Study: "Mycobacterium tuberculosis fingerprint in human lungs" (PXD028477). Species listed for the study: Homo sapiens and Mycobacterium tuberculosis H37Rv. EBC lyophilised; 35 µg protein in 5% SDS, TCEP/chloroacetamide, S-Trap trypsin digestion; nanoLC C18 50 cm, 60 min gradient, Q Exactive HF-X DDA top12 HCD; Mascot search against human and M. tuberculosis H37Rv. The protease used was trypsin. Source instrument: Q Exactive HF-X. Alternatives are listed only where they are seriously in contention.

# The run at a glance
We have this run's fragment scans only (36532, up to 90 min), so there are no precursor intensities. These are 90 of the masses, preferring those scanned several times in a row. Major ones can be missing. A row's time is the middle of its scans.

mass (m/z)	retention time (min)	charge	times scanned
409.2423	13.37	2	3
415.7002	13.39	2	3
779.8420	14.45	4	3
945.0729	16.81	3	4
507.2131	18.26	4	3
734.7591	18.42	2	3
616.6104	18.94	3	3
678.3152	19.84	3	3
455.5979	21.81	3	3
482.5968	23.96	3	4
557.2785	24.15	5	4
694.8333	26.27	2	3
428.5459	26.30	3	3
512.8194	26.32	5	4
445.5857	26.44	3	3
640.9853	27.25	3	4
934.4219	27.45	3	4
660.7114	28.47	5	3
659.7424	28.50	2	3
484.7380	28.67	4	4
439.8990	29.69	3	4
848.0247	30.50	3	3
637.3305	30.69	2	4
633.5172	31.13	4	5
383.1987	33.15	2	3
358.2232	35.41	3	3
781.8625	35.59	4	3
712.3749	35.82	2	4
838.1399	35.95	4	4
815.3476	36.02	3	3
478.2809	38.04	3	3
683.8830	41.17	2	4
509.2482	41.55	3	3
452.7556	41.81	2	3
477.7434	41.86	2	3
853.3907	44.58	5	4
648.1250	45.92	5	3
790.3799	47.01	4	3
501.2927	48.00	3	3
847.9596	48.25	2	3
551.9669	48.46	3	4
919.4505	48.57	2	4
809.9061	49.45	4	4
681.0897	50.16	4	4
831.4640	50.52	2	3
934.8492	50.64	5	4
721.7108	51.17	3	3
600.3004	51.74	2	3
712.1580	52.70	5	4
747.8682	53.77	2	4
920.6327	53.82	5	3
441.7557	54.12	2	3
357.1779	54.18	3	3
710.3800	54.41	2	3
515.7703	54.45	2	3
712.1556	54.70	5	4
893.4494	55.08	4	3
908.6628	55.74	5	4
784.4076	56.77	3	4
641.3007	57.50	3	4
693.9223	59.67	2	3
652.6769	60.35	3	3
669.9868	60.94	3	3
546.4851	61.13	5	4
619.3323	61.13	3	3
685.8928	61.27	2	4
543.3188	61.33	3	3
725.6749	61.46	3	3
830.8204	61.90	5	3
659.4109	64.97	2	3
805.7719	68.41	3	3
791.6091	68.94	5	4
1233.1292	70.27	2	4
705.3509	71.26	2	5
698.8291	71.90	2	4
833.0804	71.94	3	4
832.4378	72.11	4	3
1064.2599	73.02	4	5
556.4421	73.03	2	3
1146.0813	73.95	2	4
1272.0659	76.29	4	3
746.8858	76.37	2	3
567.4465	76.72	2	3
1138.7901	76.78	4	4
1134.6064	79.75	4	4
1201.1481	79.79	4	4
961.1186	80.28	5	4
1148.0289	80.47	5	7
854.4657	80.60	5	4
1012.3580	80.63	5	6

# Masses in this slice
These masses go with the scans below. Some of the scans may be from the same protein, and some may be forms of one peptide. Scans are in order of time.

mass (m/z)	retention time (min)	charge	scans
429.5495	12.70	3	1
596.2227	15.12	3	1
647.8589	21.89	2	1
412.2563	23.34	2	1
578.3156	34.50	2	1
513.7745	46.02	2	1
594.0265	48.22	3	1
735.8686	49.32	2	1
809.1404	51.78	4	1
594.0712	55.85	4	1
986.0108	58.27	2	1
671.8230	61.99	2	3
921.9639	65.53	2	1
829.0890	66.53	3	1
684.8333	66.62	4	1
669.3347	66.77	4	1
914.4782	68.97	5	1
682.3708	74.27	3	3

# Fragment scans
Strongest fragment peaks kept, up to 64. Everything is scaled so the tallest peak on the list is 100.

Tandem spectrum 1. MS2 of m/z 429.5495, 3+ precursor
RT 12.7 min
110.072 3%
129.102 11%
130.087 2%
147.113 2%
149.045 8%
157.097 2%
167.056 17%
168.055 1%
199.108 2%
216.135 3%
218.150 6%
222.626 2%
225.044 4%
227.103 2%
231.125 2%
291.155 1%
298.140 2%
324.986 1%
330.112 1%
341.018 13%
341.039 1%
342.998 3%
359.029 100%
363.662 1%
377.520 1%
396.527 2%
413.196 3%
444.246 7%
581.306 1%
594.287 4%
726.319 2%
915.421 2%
Annotation: y1 +K (147.113), y2 +A (218.150), y4 +PE (444.246), y4++ (222.626), y5 +H (581.306), y5++ (291.155), y8 +CCK (915.421), y10+++ +SK (377.520), y11++ +G (594.287), y11+++ (396.527), b2 +VG (157.097), y1-NH3 (130.087), b8-H2O++ (413.196), a2 (129.102), a3 (216.135), int. PEA (298.140), imm H (110.072)
Possible identities: {"VGSKCCKHPEAK": 0.99}

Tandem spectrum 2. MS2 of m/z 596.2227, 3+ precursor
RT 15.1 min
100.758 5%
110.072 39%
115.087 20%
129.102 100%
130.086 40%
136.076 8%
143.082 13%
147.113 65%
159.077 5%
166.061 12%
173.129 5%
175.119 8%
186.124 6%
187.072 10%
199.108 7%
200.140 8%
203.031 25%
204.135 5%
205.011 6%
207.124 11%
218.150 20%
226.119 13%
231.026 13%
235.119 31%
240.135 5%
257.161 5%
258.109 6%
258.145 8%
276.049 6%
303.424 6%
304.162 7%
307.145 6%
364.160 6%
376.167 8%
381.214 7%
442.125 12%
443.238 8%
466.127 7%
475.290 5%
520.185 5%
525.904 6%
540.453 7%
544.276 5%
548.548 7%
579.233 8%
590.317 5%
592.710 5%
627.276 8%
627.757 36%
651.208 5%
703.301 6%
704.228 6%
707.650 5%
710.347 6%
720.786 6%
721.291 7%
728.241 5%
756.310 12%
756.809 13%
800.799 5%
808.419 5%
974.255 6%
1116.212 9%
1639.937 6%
Annotation: no assignments
Possible identities: unidentified

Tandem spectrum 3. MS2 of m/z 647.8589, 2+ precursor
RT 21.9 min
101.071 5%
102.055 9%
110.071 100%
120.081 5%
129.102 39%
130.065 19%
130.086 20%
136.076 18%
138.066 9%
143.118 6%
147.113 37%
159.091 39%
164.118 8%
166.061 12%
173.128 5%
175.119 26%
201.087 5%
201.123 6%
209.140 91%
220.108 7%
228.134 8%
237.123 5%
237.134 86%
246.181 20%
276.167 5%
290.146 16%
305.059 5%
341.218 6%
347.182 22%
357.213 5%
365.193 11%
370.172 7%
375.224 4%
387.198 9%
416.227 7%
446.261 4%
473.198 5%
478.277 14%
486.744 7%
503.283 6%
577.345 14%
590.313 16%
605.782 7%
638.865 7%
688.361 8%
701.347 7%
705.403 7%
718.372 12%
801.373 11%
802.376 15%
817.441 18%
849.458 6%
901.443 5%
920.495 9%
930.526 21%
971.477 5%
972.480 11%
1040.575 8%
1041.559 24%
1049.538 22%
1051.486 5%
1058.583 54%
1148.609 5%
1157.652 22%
Annotation: no assignments
Possible identities: no peptide assigned

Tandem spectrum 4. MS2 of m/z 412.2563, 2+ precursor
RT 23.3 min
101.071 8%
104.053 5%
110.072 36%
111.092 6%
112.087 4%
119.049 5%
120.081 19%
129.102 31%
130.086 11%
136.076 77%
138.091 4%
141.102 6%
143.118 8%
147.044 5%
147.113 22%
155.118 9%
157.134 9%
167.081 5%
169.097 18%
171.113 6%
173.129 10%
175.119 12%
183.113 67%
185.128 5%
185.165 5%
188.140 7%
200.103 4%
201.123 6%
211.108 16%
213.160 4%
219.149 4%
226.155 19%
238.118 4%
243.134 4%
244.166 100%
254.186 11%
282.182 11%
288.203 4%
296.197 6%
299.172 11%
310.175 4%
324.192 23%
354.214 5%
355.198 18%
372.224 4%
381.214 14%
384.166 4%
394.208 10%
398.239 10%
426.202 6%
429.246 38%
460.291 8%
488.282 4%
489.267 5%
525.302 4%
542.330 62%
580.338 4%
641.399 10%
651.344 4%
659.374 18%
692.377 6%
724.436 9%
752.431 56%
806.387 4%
Annotation: y1 +K (147.113), y2 +P (244.166), y3 +Q (372.224), y4 +G (429.246), y5 +L (542.330), y6 +V (641.399), y7 +T(-h2o) (724.436), b2 +VT(-h2o) (183.113), b3 +V (282.182), y1-H2O (129.102), y1-NH3 (130.086), y2-H2O (226.155), y3-H2O (354.214), y3-NH3 (355.198), y5-NH3 (525.302), a2 (155.118), a3 (254.186), int. LG-CO (143.118), int. LG (171.113), int. VL-CO (185.165), int. VL (213.160), int. T(-h2o)VL (296.197), int. LGQ (299.172), int. VLGQ (398.239), imm Q (101.071)
Possible identities: {"VT(-h2o)VLGQPK": 0.90}

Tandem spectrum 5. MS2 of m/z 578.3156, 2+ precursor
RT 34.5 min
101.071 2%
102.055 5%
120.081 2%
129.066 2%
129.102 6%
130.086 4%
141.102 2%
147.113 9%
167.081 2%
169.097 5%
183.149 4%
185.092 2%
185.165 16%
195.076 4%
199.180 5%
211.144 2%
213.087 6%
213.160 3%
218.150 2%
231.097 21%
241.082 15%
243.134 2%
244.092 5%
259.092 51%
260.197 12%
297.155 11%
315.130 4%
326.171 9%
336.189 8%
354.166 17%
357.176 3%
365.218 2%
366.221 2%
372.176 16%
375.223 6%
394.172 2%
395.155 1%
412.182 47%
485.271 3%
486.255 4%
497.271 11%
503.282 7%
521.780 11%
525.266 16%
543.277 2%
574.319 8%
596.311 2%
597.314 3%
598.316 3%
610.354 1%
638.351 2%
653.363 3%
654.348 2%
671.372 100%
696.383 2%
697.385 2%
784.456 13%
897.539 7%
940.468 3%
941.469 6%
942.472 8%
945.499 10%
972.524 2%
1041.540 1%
Annotation: y1 +K (147.113), y2 +I (260.197), y3 +D (375.223), y4 +Q (503.282), y5 +A (574.319), y6 +P (671.372), y6++ (336.189), y7 +L (784.456), y8 +L (897.539), b2 +EE (259.092), b3 +L (372.176), y1-H2O (129.102), y1-NH3 (130.086), y4-H2O (485.271), y4-NH3 (486.255), y6-NH3 (654.348), b2-H2O (241.082), b3-H2O (354.166), a1 (102.055), a2 (231.097), int. PA-CO (141.102), int. PA (169.097), int. LP-CO (183.149), int. LP (211.144), int. EL (243.134), int. QD (244.092), int. PAQ (297.155), int. AQD (315.130), int. QDI (357.176), int. PAQD (412.182), int. PAQDI (525.266), imm Q (101.071)
Possible identities: {"EELLPAQDIK": 0.99}

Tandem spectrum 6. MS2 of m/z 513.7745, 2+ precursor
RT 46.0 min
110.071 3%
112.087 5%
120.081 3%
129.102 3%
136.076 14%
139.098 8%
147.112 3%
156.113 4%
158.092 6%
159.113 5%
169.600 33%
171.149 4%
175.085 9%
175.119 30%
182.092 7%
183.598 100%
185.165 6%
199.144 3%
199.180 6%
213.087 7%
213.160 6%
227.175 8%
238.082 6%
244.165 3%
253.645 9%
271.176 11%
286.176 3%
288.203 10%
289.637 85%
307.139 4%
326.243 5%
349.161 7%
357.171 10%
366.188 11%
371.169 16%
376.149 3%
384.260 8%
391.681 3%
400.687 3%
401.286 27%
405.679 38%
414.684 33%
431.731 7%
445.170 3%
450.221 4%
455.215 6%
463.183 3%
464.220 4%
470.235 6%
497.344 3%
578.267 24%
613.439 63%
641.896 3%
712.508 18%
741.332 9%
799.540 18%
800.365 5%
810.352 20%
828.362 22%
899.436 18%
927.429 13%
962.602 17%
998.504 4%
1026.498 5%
Annotation: no assignments
Possible identities: no peptide assigned

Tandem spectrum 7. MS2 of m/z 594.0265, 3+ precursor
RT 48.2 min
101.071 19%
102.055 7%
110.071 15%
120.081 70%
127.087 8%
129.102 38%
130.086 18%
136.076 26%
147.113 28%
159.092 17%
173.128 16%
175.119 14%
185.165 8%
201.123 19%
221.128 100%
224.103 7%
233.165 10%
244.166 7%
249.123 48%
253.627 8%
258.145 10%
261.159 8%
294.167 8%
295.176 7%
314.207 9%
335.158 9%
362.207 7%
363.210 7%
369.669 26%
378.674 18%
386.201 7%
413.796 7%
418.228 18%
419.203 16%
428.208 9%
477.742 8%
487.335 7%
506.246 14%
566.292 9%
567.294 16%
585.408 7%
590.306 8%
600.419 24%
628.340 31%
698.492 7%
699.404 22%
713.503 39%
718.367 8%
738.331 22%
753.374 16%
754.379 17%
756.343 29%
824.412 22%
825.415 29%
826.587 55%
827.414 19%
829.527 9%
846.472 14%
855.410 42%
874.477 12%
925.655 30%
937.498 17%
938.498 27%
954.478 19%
Annotation: y1 +K (147.113), y4 +RLA (487.335), y5 +L (600.419), y6 +L (713.503), y7 +L (826.587), y7++ (413.796), y8 +V (925.655), b2 +RH (294.167), b4 +PD (506.246), b4++ (253.627), b5++ +Y (335.158), b6 +S (756.343), b6++ (378.674), b7 +V (855.410), b7++ (428.208), b8 +V (954.478), b8++ (477.742), y1-H2O (129.102), y1-NH3 (130.086), y2-NH3 (201.123), y3-NH3 (314.207), b6-H2O (738.331), b6-H2O++ (369.669), b7-H2O++ (419.203), a7 (827.414), imm H (110.071), imm Y (136.076)
Possible identities: {"RHPDYSVVLLLRLAK": 0.99}

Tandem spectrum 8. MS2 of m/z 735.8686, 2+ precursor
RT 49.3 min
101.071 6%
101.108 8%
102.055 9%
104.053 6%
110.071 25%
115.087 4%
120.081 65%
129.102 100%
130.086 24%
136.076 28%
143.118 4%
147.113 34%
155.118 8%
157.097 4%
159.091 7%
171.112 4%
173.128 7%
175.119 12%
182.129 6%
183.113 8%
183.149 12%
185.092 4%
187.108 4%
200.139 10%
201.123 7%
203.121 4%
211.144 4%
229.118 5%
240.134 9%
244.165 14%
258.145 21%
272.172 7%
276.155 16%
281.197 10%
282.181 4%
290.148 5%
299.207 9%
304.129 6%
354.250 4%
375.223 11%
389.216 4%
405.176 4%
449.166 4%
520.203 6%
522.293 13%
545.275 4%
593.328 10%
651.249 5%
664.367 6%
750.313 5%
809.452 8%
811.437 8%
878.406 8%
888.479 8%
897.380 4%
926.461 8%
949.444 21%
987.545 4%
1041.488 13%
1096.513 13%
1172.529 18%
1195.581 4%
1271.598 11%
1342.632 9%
Annotation: y1 +K (147.113), y2 +E (276.155), y3 +V (375.223), y4 +F (522.293), y5 +A (593.328), y6 +A (664.367), y7 +F (811.437), y8 +D (926.461), y9 +D (1041.488), y10 +M (1172.529), y11 +V (1271.598), y12 +A (1342.632), b2 +KA (200.139), b3 +V (299.207), b5 +MD (545.275), b8 +DFA (878.406), b9 +A (949.444), b10 +F (1096.513), b11 +V (1195.581), y1-H2O (129.102), y1-NH3 (130.086), y2-H2O (258.145), b2-H2O (182.129), b2-NH3 (183.113), b3-H2O (281.197), b3-NH3 (282.181), a1 (101.108), int. AV-CO (143.118), int. AV (171.112), int. VE-CO (201.123), int. VE (229.118), int. FAA (290.148), int. AAFV (389.216), int. DFAA (405.176), int. DDFA (449.166), imm E (102.055), imm M (104.053), imm F (120.081)
Possible identities: {"KAVMDDFAAFVEK": 0.99}

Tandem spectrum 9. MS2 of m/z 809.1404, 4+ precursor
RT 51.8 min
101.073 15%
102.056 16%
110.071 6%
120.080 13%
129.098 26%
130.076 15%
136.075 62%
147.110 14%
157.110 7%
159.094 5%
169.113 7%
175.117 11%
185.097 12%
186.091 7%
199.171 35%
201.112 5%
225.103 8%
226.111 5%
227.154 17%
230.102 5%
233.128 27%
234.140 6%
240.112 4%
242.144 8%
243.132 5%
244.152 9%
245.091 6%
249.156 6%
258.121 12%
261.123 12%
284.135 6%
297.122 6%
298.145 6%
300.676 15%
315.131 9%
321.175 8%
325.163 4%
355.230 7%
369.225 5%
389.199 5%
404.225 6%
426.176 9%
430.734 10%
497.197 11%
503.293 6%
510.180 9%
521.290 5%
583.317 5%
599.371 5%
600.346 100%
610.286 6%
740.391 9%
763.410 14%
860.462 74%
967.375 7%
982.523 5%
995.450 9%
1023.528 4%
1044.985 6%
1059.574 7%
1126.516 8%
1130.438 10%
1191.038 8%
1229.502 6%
Annotation: y1 +R (175.117), y16++ (995.450), y17++ +V (1044.985), y18++ +Y (1126.516), y19++ +E (1191.038), b3 +LLQ (355.230), b7 (740.391), b9 +LE (982.523), imm E (102.056), imm F (120.080), imm Y (136.075)
Possible identities: {"LLQEGQALEYVC(cam)PSGFYPYPVQ(deam)TRTC(cam)R": 0.75}

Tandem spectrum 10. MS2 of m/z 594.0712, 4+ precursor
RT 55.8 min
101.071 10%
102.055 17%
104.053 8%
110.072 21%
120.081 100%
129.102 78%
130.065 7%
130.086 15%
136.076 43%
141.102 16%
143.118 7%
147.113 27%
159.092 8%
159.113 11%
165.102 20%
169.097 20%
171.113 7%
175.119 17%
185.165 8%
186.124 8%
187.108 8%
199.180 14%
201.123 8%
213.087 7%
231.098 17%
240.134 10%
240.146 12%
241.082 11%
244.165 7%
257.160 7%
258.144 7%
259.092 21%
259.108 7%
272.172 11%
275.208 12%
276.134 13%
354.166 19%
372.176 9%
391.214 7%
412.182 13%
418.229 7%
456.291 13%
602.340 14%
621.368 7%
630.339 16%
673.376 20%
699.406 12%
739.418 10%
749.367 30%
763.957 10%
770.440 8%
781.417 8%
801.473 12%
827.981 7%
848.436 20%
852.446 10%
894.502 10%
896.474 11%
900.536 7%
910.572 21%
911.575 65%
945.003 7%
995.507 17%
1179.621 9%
Against scan 5, the neutral mass is about 1217.64 Da heavier. The peaks in common include scan 5's b2, b3 and y1. Shifted by that mass, divided by the ion's charge: that scan's y6++ to 945.003 (y16++ here).
Annotation: y1 +K (147.113), y2 +K (275.208), y6 (749.367), y7 +V (848.436), y8 +F (995.507), y10 +AL (1179.621), y12++ +IK(cam) (739.418), y15++ +AQD (896.474), y16++ +P (945.003), y16+++ (630.339), b2 +EE (259.092), b3 +L (372.176), b7 (781.417), y1-H2O (129.102), y1-NH3 (130.086), y4-H2O++ (258.144), y14-NH3++ (852.446), b2-H2O (241.082), b3-H2O (354.166), a1 (102.055), a2 (231.098), int. PAQD (412.182), imm Q (101.071), imm F (120.081)
Possible identities: {"EELLPAQDIK(cam)ALFVSEEEKK": 0.70}

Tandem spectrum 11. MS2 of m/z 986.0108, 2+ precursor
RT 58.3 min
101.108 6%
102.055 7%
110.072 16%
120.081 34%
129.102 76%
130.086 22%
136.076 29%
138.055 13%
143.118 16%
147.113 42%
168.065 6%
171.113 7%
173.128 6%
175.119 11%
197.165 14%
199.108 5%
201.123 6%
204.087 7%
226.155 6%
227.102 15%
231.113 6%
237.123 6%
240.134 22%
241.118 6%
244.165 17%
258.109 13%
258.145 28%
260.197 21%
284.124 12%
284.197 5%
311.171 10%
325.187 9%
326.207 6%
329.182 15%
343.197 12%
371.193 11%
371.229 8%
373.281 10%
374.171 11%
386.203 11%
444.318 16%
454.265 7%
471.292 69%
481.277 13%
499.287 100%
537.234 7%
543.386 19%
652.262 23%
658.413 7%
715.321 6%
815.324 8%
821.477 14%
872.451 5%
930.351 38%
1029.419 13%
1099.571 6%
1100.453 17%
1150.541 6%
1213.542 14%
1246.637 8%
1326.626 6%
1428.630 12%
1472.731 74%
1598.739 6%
Annotation: y1 +K (147.113), y2 +I (260.197), y3 +L (373.281), y4 +A (444.318), y5 +V (543.386), y6 +D (658.413), y7 +Y (821.477), y9 +YD (1099.571), y10 +F (1246.637), y12 +PE (1472.731), b2 +KE (258.145), b3 +A (329.182), b4 +G (386.203), b5 +I (499.287), b8 +PEF (872.451), b10 +YD (1150.541), b12 +YD (1428.630), b14 +VA (1598.739), y1-H2O (129.102), y1-NH3 (130.086), b2-H2O (240.134), b2-NH3 (241.118), b3-H2O (311.171), b5-H2O (481.277), a1 (101.108), a5 (471.292), int. GI-CO (143.118), int. GI (171.113), int. PE-CO (199.108), int. PE (227.102), int. EAG (258.109), int. VAL (284.197), int. EAGI (371.193), int. PEF (374.171), int. PEFY (537.234), int. PEFYD (652.262), int. PEFYDY (815.324), imm E (102.055), imm F (120.081), imm Y (136.076)
Possible identities: {"KEAGIPEFYDYDVALIK": 0.99}

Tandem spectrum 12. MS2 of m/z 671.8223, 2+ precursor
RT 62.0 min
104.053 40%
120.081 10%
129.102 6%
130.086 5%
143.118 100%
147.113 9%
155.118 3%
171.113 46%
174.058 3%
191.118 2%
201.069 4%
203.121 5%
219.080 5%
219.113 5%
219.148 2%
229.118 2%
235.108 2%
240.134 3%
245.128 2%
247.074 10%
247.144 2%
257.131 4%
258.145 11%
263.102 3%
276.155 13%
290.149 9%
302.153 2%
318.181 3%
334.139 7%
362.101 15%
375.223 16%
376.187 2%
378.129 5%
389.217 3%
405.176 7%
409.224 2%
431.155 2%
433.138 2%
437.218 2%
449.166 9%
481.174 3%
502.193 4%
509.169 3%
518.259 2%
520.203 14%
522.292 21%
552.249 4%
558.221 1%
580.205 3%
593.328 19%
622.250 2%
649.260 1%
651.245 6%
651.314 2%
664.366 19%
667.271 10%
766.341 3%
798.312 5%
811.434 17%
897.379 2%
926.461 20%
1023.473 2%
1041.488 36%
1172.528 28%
Compared with scan 8, the neutral mass is about 128.09 Da lighter. The peaks in common include that scan's y3, y4, y5, y6, y7, y8, y9 and y10. Shifted by that mass: scan 8's b3 to 171.113 (b2 here).
Annotation: y1 +K (147.113), y2 +E (276.155), y3 +V (375.223), y4 +F (522.292), y5 +A (593.328), y6 +A (664.366), y7 +F (811.434), y8 +D (926.461), y9 +D (1041.488), y10 +M (1172.528), b2 +AV (171.113), b3 +M (302.153), y1-H2O (129.102), y1-NH3 (130.086), y2-H2O (258.145), y9-H2O (1023.473), a2 (143.118), int. FA-CO (191.118), int. MD-CO (219.080), int. FA (219.113), int. FV-CO (219.148), int. VE (229.118), int. DF-CO (235.108), int. MD (247.074), int. FV (247.144), int. DF (263.102), int. FAA (290.149), int. AFV (318.181), int. DFA (334.139), int. MDD (362.101), int. FVE (376.187), int. DDF (378.129), int. AAFV (389.217), int. DFAA (405.176), int. FAAF (437.218), int. DDFA (449.166), int. MDDF (509.169), imm M (104.053), imm F (120.081)
Possible identities: {"AVMDDFAAFVEK": 0.99}

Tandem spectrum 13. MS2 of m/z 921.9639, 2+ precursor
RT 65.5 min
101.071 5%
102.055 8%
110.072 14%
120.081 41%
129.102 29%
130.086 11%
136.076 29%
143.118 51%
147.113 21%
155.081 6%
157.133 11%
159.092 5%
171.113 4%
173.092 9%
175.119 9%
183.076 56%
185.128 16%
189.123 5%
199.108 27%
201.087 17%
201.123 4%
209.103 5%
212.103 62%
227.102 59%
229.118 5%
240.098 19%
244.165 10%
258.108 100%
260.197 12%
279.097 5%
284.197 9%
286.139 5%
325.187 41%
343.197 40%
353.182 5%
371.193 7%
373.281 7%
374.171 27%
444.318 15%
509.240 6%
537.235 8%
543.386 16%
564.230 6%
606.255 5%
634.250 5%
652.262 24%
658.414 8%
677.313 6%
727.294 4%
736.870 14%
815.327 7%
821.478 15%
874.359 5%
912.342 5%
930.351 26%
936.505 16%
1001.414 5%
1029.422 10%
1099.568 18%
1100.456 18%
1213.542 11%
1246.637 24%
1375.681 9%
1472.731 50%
Against scan 11, this peptide measures about 128.09 Da lighter. The peaks in common include that scan's y3, y4, y5, y6, y7, y9, y10 and y12. Moved by the same mass: that scan's b3 to 201.087 (b2 here), b4 to 258.108 (b3 here), b5 to 371.193 (b4 here).
Annotation: y1 +K (147.113), y2 +I (260.197), y3 +L (373.281), y4 +A (444.318), y5 +V (543.386), y6 +D (658.414), y7 +Y (821.478), y8 +D (936.505), y9 +Y (1099.568), y10 +F (1246.637), y11 +E (1375.681), y12 +P (1472.731), y12++ (736.870), b2 +EA (201.087), b3 +G (258.108), b4 +I (371.193), y1-H2O (129.102), y1-NH3 (130.086), b2-H2O (183.076), b3-H2O (240.098), b4-H2O (353.182), a1 (102.055), a2 (173.092), a4 (343.197), int. GI-CO (143.118), int. AL-CO (157.133), int. GI (171.113), int. AL (185.128), int. PE-CO (199.108), int. PE (227.102), int. YD (279.097), int. VAL (284.197), int. DVA (286.139), int. PEF (374.171), int. PEFY (537.235), int. PEFYD (652.262), int. PEFYDY (815.327), imm F (120.081), imm Y (136.076)
Possible identities: {"EAGIPEFYDYDVALIK": 0.99}

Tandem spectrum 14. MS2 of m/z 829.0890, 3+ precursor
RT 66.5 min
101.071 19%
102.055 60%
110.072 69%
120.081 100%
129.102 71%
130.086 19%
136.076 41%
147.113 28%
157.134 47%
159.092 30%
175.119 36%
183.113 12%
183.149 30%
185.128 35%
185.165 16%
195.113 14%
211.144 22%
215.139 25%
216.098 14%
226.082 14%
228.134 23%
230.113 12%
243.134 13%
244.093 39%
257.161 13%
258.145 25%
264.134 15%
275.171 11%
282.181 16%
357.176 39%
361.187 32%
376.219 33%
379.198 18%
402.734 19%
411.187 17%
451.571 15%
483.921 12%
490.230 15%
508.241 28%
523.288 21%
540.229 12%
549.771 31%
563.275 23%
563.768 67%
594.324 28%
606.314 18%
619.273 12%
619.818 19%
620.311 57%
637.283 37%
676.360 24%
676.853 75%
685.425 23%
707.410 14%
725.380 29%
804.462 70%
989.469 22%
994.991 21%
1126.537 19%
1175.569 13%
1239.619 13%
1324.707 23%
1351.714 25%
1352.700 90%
Annotation: no assignments
Possible identities: no confident match

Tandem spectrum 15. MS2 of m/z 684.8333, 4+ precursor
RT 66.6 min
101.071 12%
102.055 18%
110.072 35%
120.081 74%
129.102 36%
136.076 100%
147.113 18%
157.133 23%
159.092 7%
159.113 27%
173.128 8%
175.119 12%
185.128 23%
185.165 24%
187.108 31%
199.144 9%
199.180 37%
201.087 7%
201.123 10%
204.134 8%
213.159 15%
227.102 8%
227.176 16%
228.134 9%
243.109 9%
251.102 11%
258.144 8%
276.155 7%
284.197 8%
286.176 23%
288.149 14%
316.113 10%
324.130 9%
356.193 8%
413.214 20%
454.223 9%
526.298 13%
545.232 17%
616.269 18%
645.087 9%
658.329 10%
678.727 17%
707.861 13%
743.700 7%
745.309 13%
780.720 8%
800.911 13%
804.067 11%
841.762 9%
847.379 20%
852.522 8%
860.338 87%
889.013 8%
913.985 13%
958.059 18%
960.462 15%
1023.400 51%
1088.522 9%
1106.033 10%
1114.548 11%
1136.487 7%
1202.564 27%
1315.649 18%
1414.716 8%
Annotation: y1 +K (147.113), y2 +E (276.155), y3 +H (413.214), y4 +L (526.298), y6 +C(cys)V (847.379), y7 +L (960.462), y8 +Q (1088.522), y9 +N (1202.564), y10 +L (1315.649), y10++ (658.329), y11 +V (1414.716), y11++ (707.861), y13++ +SV (800.911), b2 +RM (288.149), b4 +PC(cam) (545.232), b5 +A (616.269), b6 +E (745.309), b7 +D (860.338), b8 +Y (1023.400), b9 +L (1136.487), y1-H2O (129.102), y2-H2O (258.144), int. SV-CO (159.113), int. LS-CO (173.128), int. VL-CO (185.165), int. SV (187.108), int. VV (199.144), int. AE (201.087), int. LS (201.123), int. VL (213.159), int. LN (228.134), int. NQ (243.109), int. SVV (286.176), int. AED (316.113), int. LNQ (356.193), imm Q (101.071), imm E (102.055), imm H (110.072), imm Y (136.076)
Possible identities: {"RMPC(cam)AEDYLSVVLNQLC(cys)VLHEK": 0.90}

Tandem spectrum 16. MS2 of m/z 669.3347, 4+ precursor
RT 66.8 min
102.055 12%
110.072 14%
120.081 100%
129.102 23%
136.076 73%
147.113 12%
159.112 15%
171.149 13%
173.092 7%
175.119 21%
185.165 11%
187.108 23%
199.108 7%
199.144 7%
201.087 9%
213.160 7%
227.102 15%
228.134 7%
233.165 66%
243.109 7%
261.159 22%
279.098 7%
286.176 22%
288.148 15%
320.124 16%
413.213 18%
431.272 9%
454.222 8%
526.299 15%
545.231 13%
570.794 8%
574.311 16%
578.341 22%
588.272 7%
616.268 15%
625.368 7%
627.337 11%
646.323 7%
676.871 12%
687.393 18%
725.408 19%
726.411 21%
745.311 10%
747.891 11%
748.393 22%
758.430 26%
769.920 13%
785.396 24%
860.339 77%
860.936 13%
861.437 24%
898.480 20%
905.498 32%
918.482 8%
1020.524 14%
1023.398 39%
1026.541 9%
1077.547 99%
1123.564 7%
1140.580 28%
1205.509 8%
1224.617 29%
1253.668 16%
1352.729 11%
Relative to scan 15, this peptide measures about 61.99 Da lighter. Recurring here: scan 15's b4, b5, b6, b7, b8, y1, y3 and y4. Shifted by that mass: scan 15's y6 to 785.396, y7 to 898.480, y8 to 1026.541, y9 to 1140.580, y10 to 1253.668.
Annotation: y1 +K (147.113), y3 +HE (413.213), y4 +L (526.299), y5 +V (625.368), y6 +C(cam) (785.396), y7 +L (898.480), y8 +Q (1026.541), y9 +N (1140.580), y9++ (570.794), y10 +L (1253.668), y10++ (627.337), y11 +V (1352.729), y11++ (676.871), y12++ +V (726.411), y13++ +S (769.920), b2 +RM (288.148), b4 +PC(cam) (545.231), b5 +A (616.268), b6 +E (745.311), b7 +D (860.339), b8 +Y (1023.398), y1-H2O (129.102), y9-NH3 (1123.564), b10-H2O (1205.509), a5 (588.272), int. SVV (286.176), imm E (102.055), imm H (110.072), imm Y (136.076)
Possible identities: {"RMPC(cam)AEDYLSVVLNQLC(cam)VLHEK": 0.99}

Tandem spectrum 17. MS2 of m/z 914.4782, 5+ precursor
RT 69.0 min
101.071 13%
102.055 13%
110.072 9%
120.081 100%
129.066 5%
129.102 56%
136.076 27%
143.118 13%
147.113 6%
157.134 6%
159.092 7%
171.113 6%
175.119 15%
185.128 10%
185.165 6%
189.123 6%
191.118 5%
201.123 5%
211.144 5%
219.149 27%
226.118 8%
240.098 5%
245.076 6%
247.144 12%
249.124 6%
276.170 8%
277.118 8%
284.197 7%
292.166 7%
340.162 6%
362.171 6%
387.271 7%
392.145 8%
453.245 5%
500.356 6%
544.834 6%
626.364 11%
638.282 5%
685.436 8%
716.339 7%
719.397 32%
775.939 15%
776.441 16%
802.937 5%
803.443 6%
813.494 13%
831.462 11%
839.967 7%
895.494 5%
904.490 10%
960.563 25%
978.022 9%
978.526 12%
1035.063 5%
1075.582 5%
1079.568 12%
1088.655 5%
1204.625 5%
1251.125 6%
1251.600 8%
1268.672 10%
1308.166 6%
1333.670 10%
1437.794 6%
Annotation: y1 +R (175.119), y3 +LV (387.271), y4 +L (500.356), y6 +NA (685.436), y7 +Q (813.494), y8 +F (960.563), y9 +K (1088.655), y9++ (544.834), y10++ +Y (626.364), y12 +GE (1437.794), y12++ (719.397), y13++ +L (775.939), y14++ +Q (839.967), y15++ +E (904.490), y16++ +F (978.022), b2 +VF (247.144), b3 +D (362.171), b5 +EF (638.282), b9 (1075.582), b10 +E (1204.625), b11 +E (1333.670), b21++ (1251.125), y14-NH3++ (831.462), a2 (219.149), int. LG-CO (143.118), int. AL-CO (157.134), int. LG (171.113), int. AL (185.128), int. PL (211.144), int. PQ (226.118), int. DE (245.076), int. EF-CO (249.124), int. FK (276.170), int. EF (277.118), int. YK (292.166), int. PQN (340.162), int. FDE (392.145), int. PQNL (453.245), imm Q (101.071), imm E (102.055), imm F (120.081), imm Y (136.076), y13++ M+1 (776.441), y16++ M+1 (978.526)
Possible identities: {"VFDEFKPLVEEPQNLIKQNCELFEQLGEYKFQNALLVR": 0.99}

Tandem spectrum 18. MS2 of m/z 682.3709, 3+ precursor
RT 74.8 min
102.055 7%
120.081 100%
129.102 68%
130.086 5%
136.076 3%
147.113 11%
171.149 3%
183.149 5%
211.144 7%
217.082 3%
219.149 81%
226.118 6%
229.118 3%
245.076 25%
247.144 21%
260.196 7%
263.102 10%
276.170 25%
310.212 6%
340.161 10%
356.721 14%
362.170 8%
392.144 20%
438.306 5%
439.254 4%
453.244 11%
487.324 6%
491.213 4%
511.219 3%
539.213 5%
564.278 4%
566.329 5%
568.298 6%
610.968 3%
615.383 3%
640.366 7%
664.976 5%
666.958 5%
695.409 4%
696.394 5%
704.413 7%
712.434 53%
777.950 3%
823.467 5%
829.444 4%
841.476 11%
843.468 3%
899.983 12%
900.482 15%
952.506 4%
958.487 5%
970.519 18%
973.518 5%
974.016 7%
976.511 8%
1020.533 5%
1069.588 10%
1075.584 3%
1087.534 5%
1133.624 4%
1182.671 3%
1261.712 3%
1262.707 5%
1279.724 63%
Against scan 17, the neutral mass is about 2523.26 Da lighter. Shared peaks include scan 17's b2, b3 and b9.
Annotation: y1 +K (147.113), y2 +I (260.196), y4 +NL (487.324), y5 +Q (615.383), y6 +P (712.434), y6++ (356.721), y7 +E (841.476), y8 +E (970.519), y9 +V (1069.588), y10 +L (1182.671), y11 +P (1279.724), y11++ (640.366), y12++ +K (704.413), y13++ +F (777.950), y15++ +DE (899.983), y16++ +F (973.518), b2 +VF (247.144), b3 +D (362.170), b4 +E (491.213), b8 (976.511), b9 +V (1075.584), y1-H2O (129.102), y1-NH3 (130.086), y6-NH3 (695.409), y7-H2O (823.467), y8-H2O (952.506), y11-H2O (1261.712), y11-NH3 (1262.707), a2 (219.149), int. PL-CO (183.149), int. PL (211.144), int. DE-CO (217.082), int. PQ (226.118), int. VE (229.118), int. DE (245.076), int. FD (263.102), int. FK (276.170), int. PLV (310.212), int. PQN (340.161), int. FDE (392.144), int. KPLV (438.306), int. PLVE (439.254), int. PQNL (453.244), int. FDEF (539.213), int. PQNLI (566.329), int. PLVEE (568.298), imm E (102.055), imm F (120.081), y15++ M+1 (900.482), y16++ M+1 (974.016)
Possible identities: {"VFDEFKPLVEEPQNLIK": 0.99}

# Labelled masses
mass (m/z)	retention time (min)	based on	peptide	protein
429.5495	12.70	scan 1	VGSKCCKHPEAK	ALB
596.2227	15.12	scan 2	unlabelled	-
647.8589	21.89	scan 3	unlabelled	-
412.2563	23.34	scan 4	VT(-h2o)VLGQPK	Immunoglobulin lambda-1 light chain (P0DOX8) (or a close relative)
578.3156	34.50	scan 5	EELLPAQDIK	CFB
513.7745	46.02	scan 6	unlabelled	-
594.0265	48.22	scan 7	RHPDYSVVLLLRLAK	ALB
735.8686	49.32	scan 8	KAVMDDFAAFVEK	ALB
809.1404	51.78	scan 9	LLQEGQALEYVC(cam)PSGFYPYPVQ(deam)TRTC(cam)R (uncertain)	CFB, if the peptide is right
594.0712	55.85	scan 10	EELLPAQDIK(cam)ALFVSEEEKK (uncertain)	CFB, if the peptide is right
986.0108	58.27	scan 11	KEAGIPEFYDYDVALIK	CFB
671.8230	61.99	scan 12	AVMDDFAAFVEK	ALB
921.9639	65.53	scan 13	EAGIPEFYDYDVALIK	CFB
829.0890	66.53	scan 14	unlabelled	-
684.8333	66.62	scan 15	RMPC(cam)AEDYLSVVLNQLC(cys)VLHEK	ALB
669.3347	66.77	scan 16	RMPC(cam)AEDYLSVVLNQLC(cam)VLHEK	ALB
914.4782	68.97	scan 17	VFDEFKPLVEEPQNLIKQNCELFEQLGEYKFQNALLVR	ALB
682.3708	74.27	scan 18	VFDEFKPLVEEPQNLIK	ALB

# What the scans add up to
- Scans 1, 7, 8, 12, 15, 16, 17 and 18: 7 peptides of Albumin (ALB, P02768). These scans cover residues 361-375, 397-434, 457-490 and 569-581 of its 609 residues.
- Scans 5, 11 and 13: 3 peptides of Complement factor B (CFB, P00751). These scans cover residues 565-581 and 620-629 of its 764 residues. Scans 9 and 10 may belong here too.